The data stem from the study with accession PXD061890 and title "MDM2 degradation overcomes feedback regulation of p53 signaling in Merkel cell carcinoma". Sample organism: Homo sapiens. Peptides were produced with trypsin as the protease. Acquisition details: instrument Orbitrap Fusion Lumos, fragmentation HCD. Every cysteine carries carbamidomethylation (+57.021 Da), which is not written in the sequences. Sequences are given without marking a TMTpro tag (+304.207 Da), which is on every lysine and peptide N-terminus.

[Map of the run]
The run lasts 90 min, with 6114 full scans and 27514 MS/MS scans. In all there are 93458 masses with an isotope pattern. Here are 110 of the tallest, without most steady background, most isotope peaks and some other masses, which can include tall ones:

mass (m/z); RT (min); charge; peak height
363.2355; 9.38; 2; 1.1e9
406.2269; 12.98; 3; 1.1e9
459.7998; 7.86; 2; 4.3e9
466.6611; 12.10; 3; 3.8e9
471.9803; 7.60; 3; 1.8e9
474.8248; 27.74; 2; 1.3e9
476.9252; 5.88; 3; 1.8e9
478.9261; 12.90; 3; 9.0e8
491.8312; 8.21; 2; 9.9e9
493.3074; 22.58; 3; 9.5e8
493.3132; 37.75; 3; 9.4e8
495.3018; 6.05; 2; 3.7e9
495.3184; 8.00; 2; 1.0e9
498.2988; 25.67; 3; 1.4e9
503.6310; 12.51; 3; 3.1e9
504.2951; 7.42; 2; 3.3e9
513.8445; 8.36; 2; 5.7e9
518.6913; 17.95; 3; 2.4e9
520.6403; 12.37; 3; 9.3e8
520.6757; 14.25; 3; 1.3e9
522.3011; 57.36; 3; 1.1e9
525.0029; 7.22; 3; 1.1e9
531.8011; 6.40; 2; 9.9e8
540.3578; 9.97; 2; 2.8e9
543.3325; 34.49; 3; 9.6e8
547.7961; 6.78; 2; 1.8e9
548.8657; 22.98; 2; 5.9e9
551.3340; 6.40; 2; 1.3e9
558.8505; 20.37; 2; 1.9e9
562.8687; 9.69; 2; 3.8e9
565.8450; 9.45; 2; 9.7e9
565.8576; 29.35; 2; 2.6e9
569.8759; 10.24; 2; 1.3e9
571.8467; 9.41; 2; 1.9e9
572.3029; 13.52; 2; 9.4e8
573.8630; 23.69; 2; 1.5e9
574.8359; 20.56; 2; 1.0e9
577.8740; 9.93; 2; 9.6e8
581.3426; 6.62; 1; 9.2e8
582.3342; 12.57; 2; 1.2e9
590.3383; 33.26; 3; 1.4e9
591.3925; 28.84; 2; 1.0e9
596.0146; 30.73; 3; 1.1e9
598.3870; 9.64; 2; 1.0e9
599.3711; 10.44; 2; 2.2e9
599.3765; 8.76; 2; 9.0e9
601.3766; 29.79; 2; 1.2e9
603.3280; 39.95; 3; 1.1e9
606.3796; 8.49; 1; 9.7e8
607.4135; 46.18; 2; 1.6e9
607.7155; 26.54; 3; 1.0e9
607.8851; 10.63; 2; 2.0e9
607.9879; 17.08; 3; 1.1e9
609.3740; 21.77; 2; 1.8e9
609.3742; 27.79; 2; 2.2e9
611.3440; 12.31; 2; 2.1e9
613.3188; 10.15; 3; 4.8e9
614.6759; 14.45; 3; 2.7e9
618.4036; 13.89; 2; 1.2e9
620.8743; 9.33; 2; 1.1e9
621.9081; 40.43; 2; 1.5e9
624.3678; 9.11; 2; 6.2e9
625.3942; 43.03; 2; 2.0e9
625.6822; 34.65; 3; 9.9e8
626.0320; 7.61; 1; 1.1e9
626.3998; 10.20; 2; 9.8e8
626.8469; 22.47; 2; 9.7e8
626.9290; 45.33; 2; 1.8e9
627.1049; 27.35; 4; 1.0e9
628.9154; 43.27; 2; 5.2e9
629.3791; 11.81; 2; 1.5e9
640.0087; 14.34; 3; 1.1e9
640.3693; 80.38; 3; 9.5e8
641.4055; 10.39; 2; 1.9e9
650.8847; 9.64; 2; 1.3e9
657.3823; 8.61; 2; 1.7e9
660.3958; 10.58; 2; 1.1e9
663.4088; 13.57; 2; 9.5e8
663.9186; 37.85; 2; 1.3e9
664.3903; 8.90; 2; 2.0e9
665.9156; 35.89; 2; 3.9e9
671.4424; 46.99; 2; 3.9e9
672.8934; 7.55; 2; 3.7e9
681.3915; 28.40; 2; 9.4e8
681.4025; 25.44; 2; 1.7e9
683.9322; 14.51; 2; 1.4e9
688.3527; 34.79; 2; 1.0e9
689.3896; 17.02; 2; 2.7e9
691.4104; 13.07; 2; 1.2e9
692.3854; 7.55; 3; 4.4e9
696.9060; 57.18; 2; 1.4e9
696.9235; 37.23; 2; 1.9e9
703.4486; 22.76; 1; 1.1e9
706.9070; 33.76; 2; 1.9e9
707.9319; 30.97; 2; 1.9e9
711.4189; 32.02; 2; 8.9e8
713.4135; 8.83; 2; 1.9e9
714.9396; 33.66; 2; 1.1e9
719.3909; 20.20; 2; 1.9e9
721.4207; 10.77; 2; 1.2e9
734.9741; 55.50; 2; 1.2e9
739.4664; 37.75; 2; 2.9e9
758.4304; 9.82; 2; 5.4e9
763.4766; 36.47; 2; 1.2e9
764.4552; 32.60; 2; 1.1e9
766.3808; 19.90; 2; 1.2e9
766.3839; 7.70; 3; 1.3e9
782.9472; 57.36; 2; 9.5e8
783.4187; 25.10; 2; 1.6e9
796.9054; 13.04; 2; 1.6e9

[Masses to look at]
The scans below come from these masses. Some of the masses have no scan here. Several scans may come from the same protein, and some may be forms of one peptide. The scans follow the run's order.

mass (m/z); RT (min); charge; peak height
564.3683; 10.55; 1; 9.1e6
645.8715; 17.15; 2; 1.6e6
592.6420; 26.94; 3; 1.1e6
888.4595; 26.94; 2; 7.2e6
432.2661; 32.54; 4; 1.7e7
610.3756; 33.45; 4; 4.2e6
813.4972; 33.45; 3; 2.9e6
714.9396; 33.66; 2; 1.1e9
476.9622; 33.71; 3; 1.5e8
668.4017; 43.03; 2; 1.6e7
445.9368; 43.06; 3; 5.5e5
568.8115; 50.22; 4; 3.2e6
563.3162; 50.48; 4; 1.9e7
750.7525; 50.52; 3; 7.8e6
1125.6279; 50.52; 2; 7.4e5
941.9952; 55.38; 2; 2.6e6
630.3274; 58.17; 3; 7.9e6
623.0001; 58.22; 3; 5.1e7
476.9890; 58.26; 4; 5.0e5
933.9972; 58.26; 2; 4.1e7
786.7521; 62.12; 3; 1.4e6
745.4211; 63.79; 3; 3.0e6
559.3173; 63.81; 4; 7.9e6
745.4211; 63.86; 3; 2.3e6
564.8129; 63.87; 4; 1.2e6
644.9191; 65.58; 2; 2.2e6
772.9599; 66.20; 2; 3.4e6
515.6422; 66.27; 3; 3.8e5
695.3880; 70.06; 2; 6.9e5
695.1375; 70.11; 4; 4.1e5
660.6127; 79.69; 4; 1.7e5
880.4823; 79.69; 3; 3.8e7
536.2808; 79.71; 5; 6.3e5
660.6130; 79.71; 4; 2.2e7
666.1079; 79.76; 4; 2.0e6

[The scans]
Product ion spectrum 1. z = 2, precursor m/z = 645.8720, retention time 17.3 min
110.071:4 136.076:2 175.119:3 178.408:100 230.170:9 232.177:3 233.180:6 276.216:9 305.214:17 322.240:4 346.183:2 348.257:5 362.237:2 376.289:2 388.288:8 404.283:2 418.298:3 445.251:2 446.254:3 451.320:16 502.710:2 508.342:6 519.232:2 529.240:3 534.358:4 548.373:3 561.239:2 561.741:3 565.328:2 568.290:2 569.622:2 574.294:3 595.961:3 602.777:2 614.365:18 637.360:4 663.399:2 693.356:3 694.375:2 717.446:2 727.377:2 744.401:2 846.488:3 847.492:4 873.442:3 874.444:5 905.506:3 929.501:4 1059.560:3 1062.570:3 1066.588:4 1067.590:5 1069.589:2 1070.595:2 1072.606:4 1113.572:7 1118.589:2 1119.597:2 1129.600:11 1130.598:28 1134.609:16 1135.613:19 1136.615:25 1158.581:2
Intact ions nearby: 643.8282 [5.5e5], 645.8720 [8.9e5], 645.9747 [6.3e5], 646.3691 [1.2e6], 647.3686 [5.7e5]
Peaks accounted for:
175.12 → y1 +R
346.18 → y3 +NG
445.25 → y4 +V
574.29 → y5 +E
744.40 → y7 +VA
873.44 → y8 +E
418.30 → b1 +L
717.45 → b4 +EVA
846.49 → b5 +E
727.38 → y7-NH3
637.36 → parent-NH3++
305.21 → whole tag
First choice: LEVAEVNGR (90%)
From: Calcium-binding and coiled-coil domain-containing protein 1 (CALCOCO1, Q9P1Z2)

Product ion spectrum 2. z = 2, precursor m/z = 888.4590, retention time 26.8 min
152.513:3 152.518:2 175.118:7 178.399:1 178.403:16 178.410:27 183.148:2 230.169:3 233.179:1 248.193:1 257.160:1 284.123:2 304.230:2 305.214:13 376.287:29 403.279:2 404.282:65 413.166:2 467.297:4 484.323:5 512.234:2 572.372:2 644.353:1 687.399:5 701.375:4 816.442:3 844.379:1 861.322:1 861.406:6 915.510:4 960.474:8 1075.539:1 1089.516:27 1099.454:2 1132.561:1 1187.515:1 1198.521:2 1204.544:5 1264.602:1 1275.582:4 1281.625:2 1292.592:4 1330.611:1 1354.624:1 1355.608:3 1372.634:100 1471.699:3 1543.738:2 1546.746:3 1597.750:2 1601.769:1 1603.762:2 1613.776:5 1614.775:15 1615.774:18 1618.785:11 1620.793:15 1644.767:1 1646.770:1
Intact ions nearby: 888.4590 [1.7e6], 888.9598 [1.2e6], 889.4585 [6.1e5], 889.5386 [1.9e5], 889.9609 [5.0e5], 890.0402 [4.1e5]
Peaks accounted for:
175.12 → y1 +R
484.32 → y4 +PLV
644.35 → y5 +C
701.38 → y6 +G
861.41 → y7 +C
960.47 → y8 +V
1089.52 → y9 +E
1204.54 → y10 +D
1275.58 → y11 +A
1372.63 → y12 +P
404.28 → b1 +V
572.37 → b3 +PA
687.40 → b4 +D
816.44 → b5 +E
915.51 → b6 +V
1075.54 → b7 +C
1132.56 → b8 +G
1292.59 → b9 +C
257.16 → y2-NH3
467.30 → y4-NH3
844.38 → y7-NH3
1187.52 → y10-NH3
1354.62 → y12-H2O
1355.61 → y12-NH3
376.29 → a1
1264.60 → a9
284.12 → int. PAD
413.17 → int. PADE
512.23 → int. PADEV
305.21 → whole tag
First choice: VPADEVCGCPLVR (99%)
From: CXXC-type zinc finger protein 1 (CXXC1, Q9P0U4)

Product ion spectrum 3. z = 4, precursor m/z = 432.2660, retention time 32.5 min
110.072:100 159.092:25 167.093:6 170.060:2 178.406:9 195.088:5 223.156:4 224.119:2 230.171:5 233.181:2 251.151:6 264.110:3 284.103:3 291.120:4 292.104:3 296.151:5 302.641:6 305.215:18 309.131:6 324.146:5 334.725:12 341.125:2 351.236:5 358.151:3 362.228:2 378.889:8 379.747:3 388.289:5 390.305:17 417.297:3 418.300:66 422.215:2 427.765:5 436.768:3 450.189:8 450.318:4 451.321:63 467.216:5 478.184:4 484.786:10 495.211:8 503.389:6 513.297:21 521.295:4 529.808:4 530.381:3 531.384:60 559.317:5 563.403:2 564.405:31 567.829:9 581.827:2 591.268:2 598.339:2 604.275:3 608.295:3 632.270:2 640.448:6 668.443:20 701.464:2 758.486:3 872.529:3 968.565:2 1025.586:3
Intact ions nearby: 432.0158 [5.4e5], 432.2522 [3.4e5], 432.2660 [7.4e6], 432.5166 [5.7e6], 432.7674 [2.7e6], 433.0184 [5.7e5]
Peaks accounted for:
451.32 → y1 +K
564.41 → y2 +L
701.46 → y3 +H
351.24 → y3++
758.49 → y4 +G
379.75 → y4++
872.53 → y5 +N
436.77 → y5++
529.81 → y6++ +W
598.34 → y7++ +H
418.30 → b1 +L
531.38 → b2 +L
668.44 → b3 +H
334.73 → b3++
427.77 → b4++ +W
968.57 → b5 +N
484.79 → b5++
1025.59 → b6 +G
513.30 → b6++
581.83 → b7++ +H
521.30 → y6-NH3++
390.31 → a1
503.39 → a2
640.45 → a3
167.09 → int. GH-CO
195.09 → int. GH
223.16 → int. LH-CO
251.15 → int. LH
296.15 → int. HW-CO
309.13 → int. NGH
324.15 → int. HW
358.15 → int. WNG
422.22 → int. NGHL
495.21 → int. HWNG
110.07 → Imm-H
159.09 → Imm-W
305.22 → whole tag
First choice: LLHWNGHLK (99%)
From: Glycosyltransferase 8 domain-containing protein 1 (GLT8D1, Q68CQ7)

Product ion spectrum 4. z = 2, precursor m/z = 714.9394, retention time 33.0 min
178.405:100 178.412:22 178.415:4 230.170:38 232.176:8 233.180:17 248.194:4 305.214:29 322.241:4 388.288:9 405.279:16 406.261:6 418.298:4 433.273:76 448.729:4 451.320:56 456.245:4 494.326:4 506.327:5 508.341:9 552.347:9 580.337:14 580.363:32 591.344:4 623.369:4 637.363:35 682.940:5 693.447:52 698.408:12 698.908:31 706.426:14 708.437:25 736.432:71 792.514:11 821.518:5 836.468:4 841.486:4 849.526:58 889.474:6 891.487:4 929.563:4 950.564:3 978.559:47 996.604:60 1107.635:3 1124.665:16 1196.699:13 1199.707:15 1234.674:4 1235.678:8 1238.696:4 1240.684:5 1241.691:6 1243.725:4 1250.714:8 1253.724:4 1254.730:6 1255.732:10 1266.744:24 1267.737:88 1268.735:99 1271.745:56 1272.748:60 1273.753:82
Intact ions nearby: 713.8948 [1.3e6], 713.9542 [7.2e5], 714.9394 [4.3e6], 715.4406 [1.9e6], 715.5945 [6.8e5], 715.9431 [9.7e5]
Peaks accounted for:
451.32 → y1 +K
580.36 → y2 +E
693.45 → y3 +L
792.51 → y4 +V
996.60 → y6 +FG
433.27 → b1 +Q
580.34 → b2 +F
637.36 → b3 +G
736.43 → b4 +V
978.56 → b6 +LE
405.28 → a1
552.35 → a2
708.44 → a4
950.56 → a6
706.43 → parent-NH3++
305.21 → whole tag
First choice: QFGVLEK (99%)
From: Pogo transposable element with KRAB domain (POGK, Q9P215)

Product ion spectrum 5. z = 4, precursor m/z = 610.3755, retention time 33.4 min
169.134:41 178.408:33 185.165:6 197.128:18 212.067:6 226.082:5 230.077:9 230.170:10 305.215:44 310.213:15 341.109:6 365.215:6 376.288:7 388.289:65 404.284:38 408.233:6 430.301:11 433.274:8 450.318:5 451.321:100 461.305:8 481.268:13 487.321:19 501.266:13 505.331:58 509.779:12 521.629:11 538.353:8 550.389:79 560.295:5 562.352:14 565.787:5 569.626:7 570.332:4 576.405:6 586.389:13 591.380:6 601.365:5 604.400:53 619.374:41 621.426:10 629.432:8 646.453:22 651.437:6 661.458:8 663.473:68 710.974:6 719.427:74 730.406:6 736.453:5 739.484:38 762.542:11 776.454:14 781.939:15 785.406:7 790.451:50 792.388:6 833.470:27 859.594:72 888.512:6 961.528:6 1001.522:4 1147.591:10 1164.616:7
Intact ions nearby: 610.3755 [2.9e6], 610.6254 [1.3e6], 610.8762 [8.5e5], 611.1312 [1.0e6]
Peaks accounted for:
451.32 → y1 +K
550.39 → y2 +V
663.47 → y3 +L
762.54 → y4 +V
859.59 → y5 +P
430.30 → y5++
646.45 → y6++ +K
710.97 → y7++ +E
739.48 → y8++ +G
404.28 → b1 +V
505.33 → b2 +T
604.40 → b3 +V
719.43 → b4 +D
833.47 → b5 +N
961.53 → b6 +Q
1147.59 → b8 +GE
790.45 → b9++ +K
888.51 → b11++ +PV
487.32 → b2-H2O
586.39 → b3-H2O
1001.52 → b7-NH3
781.94 → b9-NH3++
376.29 → a1
576.41 → a3
169.13 → int. PV-CO
197.13 → int. PV
230.08 → int. DN
310.21 → int. PVL
562.35 → int. EK
601.37 → int. GEK-H2O
619.37 → int. GEK
629.43 → int. KPV
305.22 → whole tag
First choice: VTVDNQGEKPVLVK (99%)
From: Pogo transposable element with KRAB domain (POGK, Q9P215)

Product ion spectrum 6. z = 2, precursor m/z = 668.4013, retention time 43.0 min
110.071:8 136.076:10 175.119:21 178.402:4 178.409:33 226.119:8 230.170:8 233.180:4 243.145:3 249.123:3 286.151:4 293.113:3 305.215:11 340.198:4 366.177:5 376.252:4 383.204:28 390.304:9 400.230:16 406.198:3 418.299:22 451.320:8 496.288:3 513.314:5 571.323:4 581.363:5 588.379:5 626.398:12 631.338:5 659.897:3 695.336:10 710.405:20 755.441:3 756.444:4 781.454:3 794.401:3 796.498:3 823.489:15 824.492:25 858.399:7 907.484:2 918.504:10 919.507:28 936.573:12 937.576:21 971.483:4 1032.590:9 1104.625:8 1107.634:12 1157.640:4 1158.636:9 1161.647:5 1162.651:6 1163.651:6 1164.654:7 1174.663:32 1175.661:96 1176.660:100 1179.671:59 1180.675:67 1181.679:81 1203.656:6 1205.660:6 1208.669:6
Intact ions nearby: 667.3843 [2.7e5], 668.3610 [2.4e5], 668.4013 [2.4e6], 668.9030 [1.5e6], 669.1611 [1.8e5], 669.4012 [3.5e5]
Peaks accounted for:
175.12 → y1 +R
400.23 → y3 +PQ
513.31 → y4 +L
626.40 → y5 +I
755.44 → y6 +E
918.50 → y7 +Y
418.30 → b1 +I
581.36 → b2 +Y
710.41 → b3 +E
823.49 → b4 +I
936.57 → b5 +L
286.15 → y2-NH3
383.20 → y3-NH3
496.29 → y4-NH3
390.30 → a1
406.20 → int. YEI
136.08 → Imm-Y
305.22 → whole tag
First choice: IYEILPQR (99%)
From: CXXC-type zinc finger protein 1 (CXXC1, Q9P0U4)

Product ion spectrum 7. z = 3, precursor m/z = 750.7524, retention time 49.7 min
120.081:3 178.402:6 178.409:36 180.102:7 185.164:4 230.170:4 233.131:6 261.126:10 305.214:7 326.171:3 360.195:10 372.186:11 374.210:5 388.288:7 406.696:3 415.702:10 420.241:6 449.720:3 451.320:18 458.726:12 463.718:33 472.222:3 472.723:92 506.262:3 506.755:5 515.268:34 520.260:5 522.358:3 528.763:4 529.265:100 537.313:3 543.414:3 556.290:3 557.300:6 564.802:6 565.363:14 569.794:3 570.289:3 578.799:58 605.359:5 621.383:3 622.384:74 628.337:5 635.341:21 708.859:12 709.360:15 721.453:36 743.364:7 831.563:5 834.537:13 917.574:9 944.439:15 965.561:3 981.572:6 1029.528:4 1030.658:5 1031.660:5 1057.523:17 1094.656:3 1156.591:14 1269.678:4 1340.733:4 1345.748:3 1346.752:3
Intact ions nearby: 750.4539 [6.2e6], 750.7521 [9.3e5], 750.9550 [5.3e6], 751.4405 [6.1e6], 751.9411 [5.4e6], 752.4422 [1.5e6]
Peaks accounted for:
451.32 → y1 +K
565.36 → y2 +N
622.38 → y3 +G
721.45 → y4 +V
834.54 → y5 +L
981.57 → y6 +M[Oxidation]
1094.66 → y7 +I
420.24 → b1 +D
557.30 → b2 +H
628.34 → b3 +A
743.36 → b4 +D
372.19 → b4++
415.70 → b5++ +S
944.44 → b6 +N
472.72 → b6++
1057.52 → b7 +I
529.27 → b7++
1156.59 → b8 +V
578.80 → b8++
1269.68 → b9 +I
635.34 → b9++
708.86 → b10++ +M[Oxidation]
605.36 → y3-NH3
917.57 → y6-CH4SO
1030.66 → y7-CH4SO
406.70 → b5-H2O++
463.72 → b6-H2O++
520.26 → b7-H2O++
569.79 → b8-H2O++
570.29 → b8-NH3++
1029.53 → a7
233.13 → int. IM[Oxidation]-CO
261.13 → int. IM[Oxidation]
360.20 → int. VIM[Oxidation]
374.21 → int. IM[Oxidation]L
305.21 → whole tag
709.36 → b10++ M+1
1031.66 → y7-CH4SO M+1
First choice: DHADSNIVIM[Oxidation]LVGNK (99%)
From: Ras-related protein Rab-11B (RAB11B, Q15907) (or a close relative)

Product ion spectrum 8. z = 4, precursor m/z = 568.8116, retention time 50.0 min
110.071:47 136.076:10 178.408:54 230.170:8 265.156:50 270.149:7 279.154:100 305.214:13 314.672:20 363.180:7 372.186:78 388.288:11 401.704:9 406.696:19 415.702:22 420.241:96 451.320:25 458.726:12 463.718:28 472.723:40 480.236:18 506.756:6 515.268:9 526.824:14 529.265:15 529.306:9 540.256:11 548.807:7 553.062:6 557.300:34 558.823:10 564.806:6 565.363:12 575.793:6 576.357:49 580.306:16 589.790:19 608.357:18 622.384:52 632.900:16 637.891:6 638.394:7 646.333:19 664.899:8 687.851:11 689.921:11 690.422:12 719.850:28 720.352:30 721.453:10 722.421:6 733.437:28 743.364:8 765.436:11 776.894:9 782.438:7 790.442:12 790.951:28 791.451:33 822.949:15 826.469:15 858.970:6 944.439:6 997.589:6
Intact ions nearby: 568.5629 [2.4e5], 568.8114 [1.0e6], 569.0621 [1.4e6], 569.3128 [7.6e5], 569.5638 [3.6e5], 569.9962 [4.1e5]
Peaks accounted for: nothing assigned
First choice: unidentified

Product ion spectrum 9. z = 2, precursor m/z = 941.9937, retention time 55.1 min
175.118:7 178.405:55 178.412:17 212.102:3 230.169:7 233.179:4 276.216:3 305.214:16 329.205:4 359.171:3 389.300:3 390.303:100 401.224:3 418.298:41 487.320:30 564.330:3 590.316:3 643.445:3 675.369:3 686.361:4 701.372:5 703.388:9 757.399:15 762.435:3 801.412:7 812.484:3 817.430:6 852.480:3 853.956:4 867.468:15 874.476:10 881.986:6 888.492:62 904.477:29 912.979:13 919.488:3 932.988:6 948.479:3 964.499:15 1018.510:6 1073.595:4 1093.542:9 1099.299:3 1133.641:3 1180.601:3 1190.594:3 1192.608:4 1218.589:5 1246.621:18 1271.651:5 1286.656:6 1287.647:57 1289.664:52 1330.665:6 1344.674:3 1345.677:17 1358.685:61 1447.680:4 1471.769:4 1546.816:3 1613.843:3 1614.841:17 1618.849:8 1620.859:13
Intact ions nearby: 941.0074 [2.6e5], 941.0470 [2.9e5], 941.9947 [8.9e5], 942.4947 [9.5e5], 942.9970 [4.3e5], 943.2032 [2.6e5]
Peaks accounted for:
175.12 → y1 +R
703.39 → y6
817.43 → y7 +N
964.50 → y8 +F
1093.54 → y9 +E
1192.61 → y10 +V
418.30 → b1 +I
919.49 → b5
1180.60 → b7 +FN
686.36 → y6-NH3
1287.65 → y11-H2O
1447.68 → y12-H2O
390.30 → a1
932.99 → parent-H2O++
359.17 → int. FNP
305.21 → whole tag
First choice: ICP[Oxidation]VEFNPNFVAR (75%)
From: Multifunctional methyltransferase subunit TRM112-like protein (TRMT112, Q9UI30), if the peptide is right

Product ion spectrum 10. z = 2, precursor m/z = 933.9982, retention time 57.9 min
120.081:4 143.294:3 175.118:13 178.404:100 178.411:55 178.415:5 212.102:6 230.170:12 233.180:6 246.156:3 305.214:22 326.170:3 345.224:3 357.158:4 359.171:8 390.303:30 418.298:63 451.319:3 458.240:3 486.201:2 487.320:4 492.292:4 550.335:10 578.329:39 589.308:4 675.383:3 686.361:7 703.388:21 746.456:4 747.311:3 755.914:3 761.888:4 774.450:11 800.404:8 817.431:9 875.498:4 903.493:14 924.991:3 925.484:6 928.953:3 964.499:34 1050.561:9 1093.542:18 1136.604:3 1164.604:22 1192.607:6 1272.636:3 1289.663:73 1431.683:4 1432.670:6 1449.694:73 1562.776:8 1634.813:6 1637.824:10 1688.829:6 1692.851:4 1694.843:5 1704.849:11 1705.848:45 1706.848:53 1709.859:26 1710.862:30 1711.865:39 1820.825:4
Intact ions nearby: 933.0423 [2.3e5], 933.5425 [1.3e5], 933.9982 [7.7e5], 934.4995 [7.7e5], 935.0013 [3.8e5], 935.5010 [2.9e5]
Peaks accounted for:
175.12 → y1 +R
246.16 → y2 +A
345.22 → y3 +V
492.29 → y4 +F
703.39 → y6 +PN
817.43 → y7 +N
964.50 → y8 +F
1093.54 → y9 +E
1192.61 → y10 +V
1289.66 → y11 +P
1449.69 → y12 +C
418.30 → b1 +I
578.33 → b2 +C
675.38 → b3 +P
774.45 → b4 +V
903.49 → b5 +E
1050.56 → b6 +F
1164.60 → b7 +N
589.31 → y5-NH3
686.36 → y6-NH3
800.40 → y7-NH3
1272.64 → y11-NH3
1431.68 → y12-H2O
1432.67 → y12-NH3
390.30 → a1
550.34 → a2
746.46 → a4
875.50 → a5
1136.60 → a7
924.99 → parent-H2O++
925.48 → parent-NH3++
212.10 → int. NP
326.17 → int. PVE
357.16 → int. CPV
359.17 → int. FNP
458.24 → int. PNFV
486.20 → int. CPVE
120.08 → Imm-F
305.21 → whole tag
First choice: ICPVEFNPNFVAR (99%)
From: Multifunctional methyltransferase subunit TRM112-like protein (TRMT112, Q9UI30)

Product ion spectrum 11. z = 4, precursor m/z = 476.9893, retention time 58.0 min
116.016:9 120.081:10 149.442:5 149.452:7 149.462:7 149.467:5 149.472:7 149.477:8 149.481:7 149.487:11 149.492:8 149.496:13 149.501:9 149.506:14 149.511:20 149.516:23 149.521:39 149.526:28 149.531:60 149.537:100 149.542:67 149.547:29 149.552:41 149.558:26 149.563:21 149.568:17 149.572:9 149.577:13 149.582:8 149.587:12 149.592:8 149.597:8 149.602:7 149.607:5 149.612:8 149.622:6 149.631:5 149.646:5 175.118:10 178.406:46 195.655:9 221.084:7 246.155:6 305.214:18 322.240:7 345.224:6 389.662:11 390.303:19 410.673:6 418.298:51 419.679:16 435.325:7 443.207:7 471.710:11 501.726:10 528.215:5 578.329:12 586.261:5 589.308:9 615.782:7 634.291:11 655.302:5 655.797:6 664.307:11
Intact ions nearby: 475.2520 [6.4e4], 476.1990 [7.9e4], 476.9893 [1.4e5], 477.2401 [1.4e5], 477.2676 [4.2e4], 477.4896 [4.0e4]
Compared with scan 10, the neutral mass is about 37.95 Da heavier. Recurring here: scan 10's b1, b2, y1, y2 and y3.
Peaks accounted for:
175.12 → y1 +R
246.16 → y2 +A
345.22 → y3 +V
615.78 → y10++
664.31 → y11++ +P
418.30 → b1 +I
578.33 → b2 +C
589.31 → y5-NH3
655.30 → y11-H2O++
655.80 → y11-NH3++
390.30 → a1
120.08 → Imm-F
305.21 → whole tag
First choice: ICPVEFNPNFVAR with a calcium ion in place of two protons (+37.947 Da); the site is not settled (90%)
From: Multifunctional methyltransferase subunit TRM112-like protein (TRMT112, Q9UI30)

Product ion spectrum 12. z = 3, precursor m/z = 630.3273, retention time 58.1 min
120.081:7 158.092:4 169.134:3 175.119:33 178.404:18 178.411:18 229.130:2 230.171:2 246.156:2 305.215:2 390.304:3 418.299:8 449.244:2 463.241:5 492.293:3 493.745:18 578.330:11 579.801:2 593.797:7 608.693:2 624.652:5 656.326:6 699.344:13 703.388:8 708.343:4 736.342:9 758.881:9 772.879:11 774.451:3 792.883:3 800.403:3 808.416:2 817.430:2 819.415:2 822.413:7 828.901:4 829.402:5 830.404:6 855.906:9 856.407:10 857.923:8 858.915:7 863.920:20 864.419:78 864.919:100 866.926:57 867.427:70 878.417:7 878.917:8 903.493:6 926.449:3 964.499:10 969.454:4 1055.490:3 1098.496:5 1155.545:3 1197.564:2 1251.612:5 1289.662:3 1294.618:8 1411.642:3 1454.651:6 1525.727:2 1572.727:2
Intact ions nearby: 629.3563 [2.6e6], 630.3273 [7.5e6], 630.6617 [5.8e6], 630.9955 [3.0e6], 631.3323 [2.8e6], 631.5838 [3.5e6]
Compared with scan 10, this peptide measures about 21.98 Da heavier. Recurring here: scan 10's b2, b4, y1, y2, y4, y6, y7 and y8.
Peaks accounted for:
175.12 → y1 +R
246.16 → y2 +A
492.29 → y4 +FV
703.39 → y6 +PN
817.43 → y7 +N
964.50 → y8 +F
656.33 → y11++ +PVE[Cation:Na]
736.34 → y12++ +C
418.30 → b1 +I
578.33 → b2 +C
774.45 → b4 +PV
158.09 → y1-NH3
229.13 → y2-NH3
800.40 → y7-NH3
1098.50 → y9-NH3
1197.56 → y10-NH3
1294.62 → y11-NH3
1454.65 → y12-NH3
390.30 → a1
624.65 → parent-NH3+++
120.08 → Imm-F
305.22 → whole tag
First choice: ICPVEFNPNFVAR with a sodium ion in place of a proton (+21.982 Da) (unlocalised) (90%)
From: Multifunctional methyltransferase subunit TRM112-like protein (TRMT112, Q9UI30)

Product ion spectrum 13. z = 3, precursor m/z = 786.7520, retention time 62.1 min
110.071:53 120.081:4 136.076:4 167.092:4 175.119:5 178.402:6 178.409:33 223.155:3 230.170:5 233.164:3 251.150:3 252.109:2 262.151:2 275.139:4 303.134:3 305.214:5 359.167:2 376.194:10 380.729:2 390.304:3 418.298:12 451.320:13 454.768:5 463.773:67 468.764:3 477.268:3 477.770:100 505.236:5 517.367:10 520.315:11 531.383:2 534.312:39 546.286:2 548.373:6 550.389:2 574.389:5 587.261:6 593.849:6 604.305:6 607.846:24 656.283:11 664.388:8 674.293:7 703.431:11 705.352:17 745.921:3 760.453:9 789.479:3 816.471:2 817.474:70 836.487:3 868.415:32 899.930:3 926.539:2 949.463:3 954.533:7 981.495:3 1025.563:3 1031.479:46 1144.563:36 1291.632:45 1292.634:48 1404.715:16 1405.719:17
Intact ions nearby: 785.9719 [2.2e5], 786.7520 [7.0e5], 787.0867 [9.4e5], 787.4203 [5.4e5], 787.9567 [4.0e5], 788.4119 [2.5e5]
Peaks accounted for:
175.12 → y1 +R
262.15 → y2 +S
376.19 → y3 +N
505.24 → y4 +E
604.31 → y5 +V
705.35 → y6 +T
868.42 → y7 +Y
1031.48 → y8 +Y
1144.56 → y9 +L
1291.63 → y10 +F
1404.72 → y11 +L
418.30 → b1 +L
517.37 → b2 +V
574.39 → b3 +G
703.43 → b4 +E
760.45 → b5 +G
817.47 → b6 +G
954.53 → b7 +H
477.77 → b7++
534.31 → b8++ +L
607.85 → b9++ +F
664.39 → b10++ +L
745.92 → b11++ +Y
359.17 → y3-NH3
468.76 → b7-H2O++
390.30 → a1
789.48 → a6
926.54 → a7
223.16 → int. HL-CO
251.15 → int. HL
252.11 → int. GGH
110.07 → Imm-H
120.08 → Imm-F
136.08 → Imm-Y
305.21 → whole tag
1292.63 → y10 M+1
1405.72 → y11 M+1
First choice: LVGEGGHLFLYYTVENSR (99%)
From: Ribosomal oxygenase 1 (RIOX1, Q9H6W3)

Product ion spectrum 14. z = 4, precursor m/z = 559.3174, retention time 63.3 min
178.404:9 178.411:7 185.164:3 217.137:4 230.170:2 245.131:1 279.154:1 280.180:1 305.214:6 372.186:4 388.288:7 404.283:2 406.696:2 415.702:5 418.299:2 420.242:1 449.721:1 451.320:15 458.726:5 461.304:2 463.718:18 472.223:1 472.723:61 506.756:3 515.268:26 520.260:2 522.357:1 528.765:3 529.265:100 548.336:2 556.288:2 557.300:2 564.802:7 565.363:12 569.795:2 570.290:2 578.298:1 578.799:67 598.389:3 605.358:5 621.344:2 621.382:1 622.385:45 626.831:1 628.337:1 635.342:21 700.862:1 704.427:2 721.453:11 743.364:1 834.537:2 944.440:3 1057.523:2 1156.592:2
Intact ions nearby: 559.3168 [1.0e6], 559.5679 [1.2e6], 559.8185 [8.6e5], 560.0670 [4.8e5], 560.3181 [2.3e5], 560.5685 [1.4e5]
Compared with scan 7, the neutral mass is about 15.99 Da lighter. Shared peaks include that scan's b8, b8++, b9++, y1, y2, y3, y4 and y5. Moved by the same mass, divided by the ion's charge: scan 7's b10++ to 700.86.
Peaks accounted for:
451.32 → y1 +K
565.36 → y2 +N
622.39 → y3 +G
721.45 → y4 +V
834.54 → y5 +L
420.24 → b1 +D
557.30 → b2 +H
279.15 → b2++
628.34 → b3 +A
743.36 → b4 +D
372.19 → b4++
415.70 → b5++ +S
944.44 → b6 +N
472.72 → b6++
1057.52 → b7 +I
529.27 → b7++
1156.59 → b8 +V
578.80 → b8++
635.34 → b9++ +I
700.86 → b10++ +M
548.34 → y2-NH3
605.36 → y3-NH3
704.43 → y4-NH3
406.70 → b5-H2O++
463.72 → b6-H2O++
520.26 → b7-H2O++
569.80 → b8-H2O++
570.29 → b8-NH3++
626.83 → b9-NH3++
217.14 → int. IM-CO
245.13 → int. IM
305.21 → whole tag
First choice: DHADSNIVIMLVGNK (99%)
From: Ras-related protein Rab-11B (RAB11B, Q15907) (or a close relative)

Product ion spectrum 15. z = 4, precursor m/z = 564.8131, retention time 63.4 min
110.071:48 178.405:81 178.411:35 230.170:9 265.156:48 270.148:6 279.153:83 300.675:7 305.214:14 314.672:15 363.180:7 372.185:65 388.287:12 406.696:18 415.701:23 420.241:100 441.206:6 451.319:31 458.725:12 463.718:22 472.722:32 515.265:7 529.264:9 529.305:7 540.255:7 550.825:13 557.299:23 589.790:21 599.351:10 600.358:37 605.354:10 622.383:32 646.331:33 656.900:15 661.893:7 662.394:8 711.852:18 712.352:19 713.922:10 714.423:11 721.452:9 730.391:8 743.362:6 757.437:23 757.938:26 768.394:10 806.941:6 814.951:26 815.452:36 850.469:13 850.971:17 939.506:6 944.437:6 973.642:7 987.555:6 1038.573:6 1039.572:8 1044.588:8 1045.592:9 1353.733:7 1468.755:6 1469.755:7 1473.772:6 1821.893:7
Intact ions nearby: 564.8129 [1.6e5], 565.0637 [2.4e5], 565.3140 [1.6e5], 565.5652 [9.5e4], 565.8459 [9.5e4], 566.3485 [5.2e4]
Peaks accounted for: nothing assigned
First choice: unassigned

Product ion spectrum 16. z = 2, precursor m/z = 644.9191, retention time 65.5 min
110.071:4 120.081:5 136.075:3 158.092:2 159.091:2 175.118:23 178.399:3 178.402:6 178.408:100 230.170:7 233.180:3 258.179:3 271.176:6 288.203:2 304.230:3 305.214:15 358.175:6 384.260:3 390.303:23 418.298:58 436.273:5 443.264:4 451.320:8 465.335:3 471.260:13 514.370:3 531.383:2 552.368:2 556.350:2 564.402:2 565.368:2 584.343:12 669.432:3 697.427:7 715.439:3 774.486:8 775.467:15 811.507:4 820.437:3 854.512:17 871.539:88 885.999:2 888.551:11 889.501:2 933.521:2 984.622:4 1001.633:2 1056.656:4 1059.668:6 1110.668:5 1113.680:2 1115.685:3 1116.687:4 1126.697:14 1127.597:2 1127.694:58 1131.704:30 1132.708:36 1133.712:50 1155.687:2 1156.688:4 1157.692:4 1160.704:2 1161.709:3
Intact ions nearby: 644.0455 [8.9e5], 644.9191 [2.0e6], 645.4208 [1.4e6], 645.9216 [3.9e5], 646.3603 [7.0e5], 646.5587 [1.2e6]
Peaks accounted for:
175.12 → y1 +R
288.20 → y2 +L
514.37 → y4 +II
774.49 → y6 +PY
871.54 → y7 +P
436.27 → y7++
418.30 → b1 +L
775.47 → b4 +PPY
888.55 → b5 +I
1001.63 → b6 +I
158.09 → y1-NH3
271.18 → y2-NH3
384.26 → y3-NH3
854.51 → y7-NH3
390.30 → a1
358.18 → int. PPY
471.26 → int. PPYI
584.34 → int. PPYII
697.43 → int. PPYIIL
136.08 → Imm-Y
305.21 → whole tag
First choice: LPPYIILR (99%)
From: Pogo transposable element with KRAB domain (POGK, Q9P215)

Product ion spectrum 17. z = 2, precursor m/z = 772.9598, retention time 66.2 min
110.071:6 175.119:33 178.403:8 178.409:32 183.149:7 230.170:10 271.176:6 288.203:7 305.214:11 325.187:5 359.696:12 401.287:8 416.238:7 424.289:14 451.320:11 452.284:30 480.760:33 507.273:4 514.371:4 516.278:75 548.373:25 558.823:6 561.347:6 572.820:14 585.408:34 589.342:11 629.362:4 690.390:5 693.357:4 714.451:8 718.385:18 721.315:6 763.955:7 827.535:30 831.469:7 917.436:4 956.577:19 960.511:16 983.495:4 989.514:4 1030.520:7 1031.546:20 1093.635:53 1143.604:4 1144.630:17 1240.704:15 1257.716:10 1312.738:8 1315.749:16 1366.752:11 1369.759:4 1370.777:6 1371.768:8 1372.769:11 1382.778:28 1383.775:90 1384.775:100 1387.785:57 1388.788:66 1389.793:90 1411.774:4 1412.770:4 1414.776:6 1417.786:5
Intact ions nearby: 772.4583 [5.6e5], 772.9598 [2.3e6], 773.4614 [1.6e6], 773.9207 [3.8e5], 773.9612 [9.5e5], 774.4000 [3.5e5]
Peaks accounted for:
175.12 → y1 +R
288.20 → y2 +L
401.29 → y3 +I
514.37 → y4 +I
585.41 → y5 +A
714.45 → y6 +E
827.54 → y7 +L
956.58 → y8 +E
1093.64 → y9 +H
452.28 → b1 +F
589.34 → b2 +H
718.39 → b3 +E
831.47 → b4 +L
960.51 → b5 +E
480.76 → b5++
1031.55 → b6 +A
516.28 → b6++
1144.63 → b7 +I
572.82 → b7++
1257.72 → b8 +I
629.36 → b8++
271.18 → y2-NH3
507.27 → b6-H2O++
424.29 → a1
561.35 → a2
690.39 → a3
763.96 → parent-H2O++
110.07 → Imm-H
305.21 → whole tag
First choice: FHELEAIILR (99%)
From: CXXC-type zinc finger protein 1 (CXXC1, Q9P0U4)

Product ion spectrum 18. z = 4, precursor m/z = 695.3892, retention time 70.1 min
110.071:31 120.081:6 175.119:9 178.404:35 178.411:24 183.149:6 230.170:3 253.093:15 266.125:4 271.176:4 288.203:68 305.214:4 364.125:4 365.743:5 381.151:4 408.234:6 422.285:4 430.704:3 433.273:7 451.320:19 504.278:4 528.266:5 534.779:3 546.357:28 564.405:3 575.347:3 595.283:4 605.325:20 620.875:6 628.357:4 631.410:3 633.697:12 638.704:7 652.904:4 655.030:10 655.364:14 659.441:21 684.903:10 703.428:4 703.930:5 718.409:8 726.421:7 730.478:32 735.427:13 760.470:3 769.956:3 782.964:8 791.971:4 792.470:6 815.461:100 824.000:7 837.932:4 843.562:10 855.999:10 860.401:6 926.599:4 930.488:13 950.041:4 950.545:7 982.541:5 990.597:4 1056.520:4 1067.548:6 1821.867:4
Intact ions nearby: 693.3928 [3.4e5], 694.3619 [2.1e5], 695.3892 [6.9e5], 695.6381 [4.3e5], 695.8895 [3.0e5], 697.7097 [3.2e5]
Peaks accounted for:
175.12 → y1 +R
288.20 → y2 +L
504.28 → y4 +TD
605.33 → y5 +T
718.41 → y6 +L
815.46 → y7 +P
408.23 → y7++
930.49 → y8 +D
1067.55 → y9 +H
837.93 → y14++
433.27 → b2 +AG
546.36 → b3 +L
659.44 → b4 +L
730.48 → b5 +A
843.56 → b6 +L
990.60 → b7 +M[Oxidation]
620.88 → b9++ +LH
684.90 → b10++ +Q
735.43 → b11++ +T
791.97 → b12++ +I
856.00 → b13++ +Q
655.03 → b15+++ +HD
271.18 → y2-NH3
926.60 → b7-CH4SO
726.42 → b11-H2O++
782.96 → b12-H2O++
253.09 → int. HD
266.13 → int. HQ
381.15 → int. QHD
528.27 → int. PLTTD
110.07 → Imm-H
305.21 → whole tag
655.36 → b15+++ M+1
792.47 → b12++ M+1
First choice: AGLLALM[Oxidation]LHQTIQHDPLTTDLR with an M+1 precursor (99%)
From: CXXC-type zinc finger protein 1 (CXXC1, Q9P0U4)

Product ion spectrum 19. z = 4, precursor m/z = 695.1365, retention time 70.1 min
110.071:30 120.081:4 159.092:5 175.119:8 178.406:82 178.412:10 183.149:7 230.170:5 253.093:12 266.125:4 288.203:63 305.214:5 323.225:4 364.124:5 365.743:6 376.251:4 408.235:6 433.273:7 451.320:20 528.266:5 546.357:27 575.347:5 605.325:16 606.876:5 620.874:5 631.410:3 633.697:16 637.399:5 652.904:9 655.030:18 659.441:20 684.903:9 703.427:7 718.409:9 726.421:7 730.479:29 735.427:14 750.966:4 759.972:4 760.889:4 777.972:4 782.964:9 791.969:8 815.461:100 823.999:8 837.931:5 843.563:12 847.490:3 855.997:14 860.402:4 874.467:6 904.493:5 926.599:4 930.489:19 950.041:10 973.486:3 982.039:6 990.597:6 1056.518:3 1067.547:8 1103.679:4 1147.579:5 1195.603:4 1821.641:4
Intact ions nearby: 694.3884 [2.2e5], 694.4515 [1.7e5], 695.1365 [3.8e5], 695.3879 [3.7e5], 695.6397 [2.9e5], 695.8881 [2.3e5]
Peaks accounted for:
175.12 → y1 +R
288.20 → y2 +L
605.33 → y5 +TTD
718.41 → y6 +L
815.46 → y7 +P
408.24 → y7++
930.49 → y8 +D
1067.55 → y9 +H
1195.60 → y10 +Q
837.93 → y14++
376.25 → b1 +A
433.27 → b2 +G
546.36 → b3 +L
659.44 → b4 +L
730.48 → b5 +A
843.56 → b6 +L
990.60 → b7 +M[Oxidation]
1103.68 → b8 +L
620.87 → b9++ +H
684.90 → b10++ +Q
735.43 → b11++ +T
791.97 → b12++ +I
856.00 → b13++ +Q
982.04 → b15++ +HD
655.03 → b15+++
760.89 → y13-NH3++
926.60 → b7-CH4SO
726.42 → b11-H2O++
782.96 → b12-H2O++
847.49 → b13-NH3++
253.09 → int. HD
266.13 → int. HQ
528.27 → int. PLTTD
110.07 → Imm-H
305.21 → whole tag
First choice: AGLLALM[Oxidation]LHQTIQHDPLTTDLR (99%)
From: CXXC-type zinc finger protein 1 (CXXC1, Q9P0U4)

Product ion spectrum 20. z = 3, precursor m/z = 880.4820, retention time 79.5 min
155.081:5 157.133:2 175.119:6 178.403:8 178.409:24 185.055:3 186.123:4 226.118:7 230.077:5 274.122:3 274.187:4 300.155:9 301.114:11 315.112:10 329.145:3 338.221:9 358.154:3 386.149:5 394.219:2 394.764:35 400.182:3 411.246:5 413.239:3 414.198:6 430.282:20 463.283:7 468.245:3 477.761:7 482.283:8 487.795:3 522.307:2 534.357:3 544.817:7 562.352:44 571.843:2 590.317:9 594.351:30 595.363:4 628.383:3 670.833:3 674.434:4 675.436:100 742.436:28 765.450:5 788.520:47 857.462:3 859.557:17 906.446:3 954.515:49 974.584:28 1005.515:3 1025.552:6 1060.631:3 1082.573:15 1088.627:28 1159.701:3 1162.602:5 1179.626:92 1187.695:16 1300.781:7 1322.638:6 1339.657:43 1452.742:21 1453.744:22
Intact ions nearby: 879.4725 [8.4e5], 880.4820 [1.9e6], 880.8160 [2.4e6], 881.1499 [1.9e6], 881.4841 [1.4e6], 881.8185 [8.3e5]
Peaks accounted for:
175.12 → y1 +R
274.19 → y2 +V
411.25 → y3 +H
482.28 → y4 +A
595.36 → y5 +L
742.44 → y6 +F
857.46 → y7 +D
954.52 → y8 +P
477.76 → y8++
1025.55 → y9 +A
1082.57 → y10 +G
1179.63 → y11 +P
590.32 → y11++
1339.66 → y12 +C
1452.74 → y13 +I
463.28 → b2 +GT
562.35 → b3 +V
675.44 → b4 +L
788.52 → b5 +L
859.56 → b6 +A
974.58 → b7 +D
1088.63 → b8 +N
1187.70 → b9 +V
1300.78 → b10 +I
394.22 → y3-NH3
1162.60 → y11-NH3
1322.64 → y12-NH3
534.36 → a3
1060.63 → a8
1159.70 → a9
155.08 → int. PG
226.12 → int. PGA
230.08 → int. DN
274.12 → int. IC
300.16 → int. LAD
301.11 → int. ADN
315.11 → int. CPG
329.15 → int. DNV
386.15 → int. CPGA
400.18 → int. ADNV
413.24 → int. LLAD
414.20 → int. LADN
1453.74 → y13 M+1
First choice: GTVLLADNVICPGAPDFLAHVR (99%)
From: Catechol O-methyltransferase (COMT, P21964)

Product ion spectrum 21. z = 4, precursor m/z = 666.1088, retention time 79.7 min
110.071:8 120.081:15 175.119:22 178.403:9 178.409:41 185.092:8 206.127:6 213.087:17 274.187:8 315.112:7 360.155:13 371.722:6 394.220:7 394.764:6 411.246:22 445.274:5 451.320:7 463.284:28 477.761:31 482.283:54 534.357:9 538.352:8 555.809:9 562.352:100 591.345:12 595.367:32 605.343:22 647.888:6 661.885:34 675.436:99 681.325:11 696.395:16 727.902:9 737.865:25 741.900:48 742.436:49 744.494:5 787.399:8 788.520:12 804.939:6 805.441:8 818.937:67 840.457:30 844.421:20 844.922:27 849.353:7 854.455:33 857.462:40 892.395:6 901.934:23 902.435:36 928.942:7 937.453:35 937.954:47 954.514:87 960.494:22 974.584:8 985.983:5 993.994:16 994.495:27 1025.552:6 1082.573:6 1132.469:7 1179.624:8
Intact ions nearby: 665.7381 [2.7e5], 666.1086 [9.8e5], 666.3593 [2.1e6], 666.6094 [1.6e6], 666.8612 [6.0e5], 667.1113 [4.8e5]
Peaks accounted for: nothing assigned
First choice: no confident match

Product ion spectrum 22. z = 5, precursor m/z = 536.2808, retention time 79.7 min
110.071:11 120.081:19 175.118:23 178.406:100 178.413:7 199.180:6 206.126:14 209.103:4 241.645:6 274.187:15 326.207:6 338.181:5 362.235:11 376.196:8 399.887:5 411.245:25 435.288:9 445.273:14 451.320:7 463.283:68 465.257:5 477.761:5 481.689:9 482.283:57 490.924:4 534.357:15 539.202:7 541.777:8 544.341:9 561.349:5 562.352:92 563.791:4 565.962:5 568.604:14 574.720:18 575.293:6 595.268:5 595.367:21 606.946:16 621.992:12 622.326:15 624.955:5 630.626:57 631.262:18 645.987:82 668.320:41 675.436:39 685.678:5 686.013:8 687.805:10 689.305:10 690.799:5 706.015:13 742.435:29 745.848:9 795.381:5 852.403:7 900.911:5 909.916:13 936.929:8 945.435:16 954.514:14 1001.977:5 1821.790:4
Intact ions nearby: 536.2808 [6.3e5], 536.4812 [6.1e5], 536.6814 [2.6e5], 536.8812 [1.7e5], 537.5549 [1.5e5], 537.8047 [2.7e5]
Peaks accounted for: nothing assigned
First choice: no confident match

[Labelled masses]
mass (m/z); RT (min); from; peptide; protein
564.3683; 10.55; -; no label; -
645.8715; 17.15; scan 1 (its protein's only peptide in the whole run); LEVAEVNGR; CALCOCO1 (rests on one peptide)
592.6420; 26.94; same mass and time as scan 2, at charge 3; VPADEVCGCPLVR; CXXC1
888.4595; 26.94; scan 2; VPADEVCGCPLVR; CXXC1
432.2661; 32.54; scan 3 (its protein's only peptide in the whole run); LLHWNGHLK; GLT8D1 (rests on one peptide)
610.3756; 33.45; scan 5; VTVDNQGEKPVLVK; POGK
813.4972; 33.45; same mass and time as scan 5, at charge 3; VTVDNQGEKPVLVK; POGK
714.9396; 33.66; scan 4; QFGVLEK; POGK
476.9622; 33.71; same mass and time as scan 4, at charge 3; QFGVLEK; POGK
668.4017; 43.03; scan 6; IYEILPQR; CXXC1
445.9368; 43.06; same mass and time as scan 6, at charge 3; IYEILPQR; CXXC1
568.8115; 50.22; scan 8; no label; -
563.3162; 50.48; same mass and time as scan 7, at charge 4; DHADSNIVIM[Oxidation]LVGNK; RAB11B (or a close relative)
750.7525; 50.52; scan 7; DHADSNIVIM[Oxidation]LVGNK; RAB11B (or a close relative)
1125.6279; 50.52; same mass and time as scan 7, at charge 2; DHADSNIVIM[Oxidation]LVGNK; RAB11B (or a close relative)
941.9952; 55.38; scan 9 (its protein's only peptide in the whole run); ICP[Oxidation]VEFNPNFVAR (uncertain); TRMT112, if the peptide is right (rests on one peptide)
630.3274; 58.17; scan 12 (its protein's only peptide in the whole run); ICPVEFNPNFVAR with a sodium ion in place of a proton (+21.982 Da); the site is not settled; TRMT112 (rests on one peptide)
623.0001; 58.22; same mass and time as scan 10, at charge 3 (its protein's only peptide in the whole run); ICPVEFNPNFVAR; TRMT112 (rests on one peptide)
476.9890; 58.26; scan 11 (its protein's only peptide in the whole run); ICPVEFNPNFVAR and a calcium ion in place of two protons (+37.947 Da), position not fixed by the fragments; TRMT112 (rests on one peptide)
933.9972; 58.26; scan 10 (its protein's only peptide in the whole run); ICPVEFNPNFVAR; TRMT112 (rests on one peptide)
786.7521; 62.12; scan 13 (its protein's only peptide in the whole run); LVGEGGHLFLYYTVENSR; RIOX1 (rests on one peptide)
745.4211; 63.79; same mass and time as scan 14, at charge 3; DHADSNIVIMLVGNK; RAB11B (or a close relative)
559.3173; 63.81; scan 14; DHADSNIVIMLVGNK; RAB11B (or a close relative)
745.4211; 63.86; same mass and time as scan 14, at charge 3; DHADSNIVIMLVGNK; RAB11B (or a close relative)
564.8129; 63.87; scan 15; no label; -
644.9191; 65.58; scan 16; LPPYIILR; POGK
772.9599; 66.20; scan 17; FHELEAIILR; CXXC1
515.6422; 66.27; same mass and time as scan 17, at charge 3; FHELEAIILR; CXXC1
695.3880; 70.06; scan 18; AGLLALM[Oxidation]LHQTIQHDPLTTDLR with an M+1 precursor; CXXC1
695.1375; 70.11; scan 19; AGLLALM[Oxidation]LHQTIQHDPLTTDLR; CXXC1
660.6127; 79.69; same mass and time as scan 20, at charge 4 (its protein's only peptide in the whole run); GTVLLADNVICPGAPDFLAHVR; COMT (rests on one peptide)
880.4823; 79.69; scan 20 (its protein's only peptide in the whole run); GTVLLADNVICPGAPDFLAHVR; COMT (rests on one peptide)
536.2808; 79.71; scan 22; no label; -
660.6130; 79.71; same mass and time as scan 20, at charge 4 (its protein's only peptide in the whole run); GTVLLADNVICPGAPDFLAHVR; COMT (rests on one peptide)
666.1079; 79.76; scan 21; no label; -

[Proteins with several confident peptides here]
- Scans 2, 6, 17, 18 and 19: 4 peptides of CXXC-type zinc finger protein 1 (CXXC1, Q9P0U4). These scans cover residues 404-411, 451-460, 558-570 and 630-651 of its 656 residues.
- Scans 4, 5 and 16: 3 peptides of Pogo transposable element with KRAB domain (POGK, Q9P215). These scans cover residues 223-229, 376-389 and 411-418 of its 609 residues.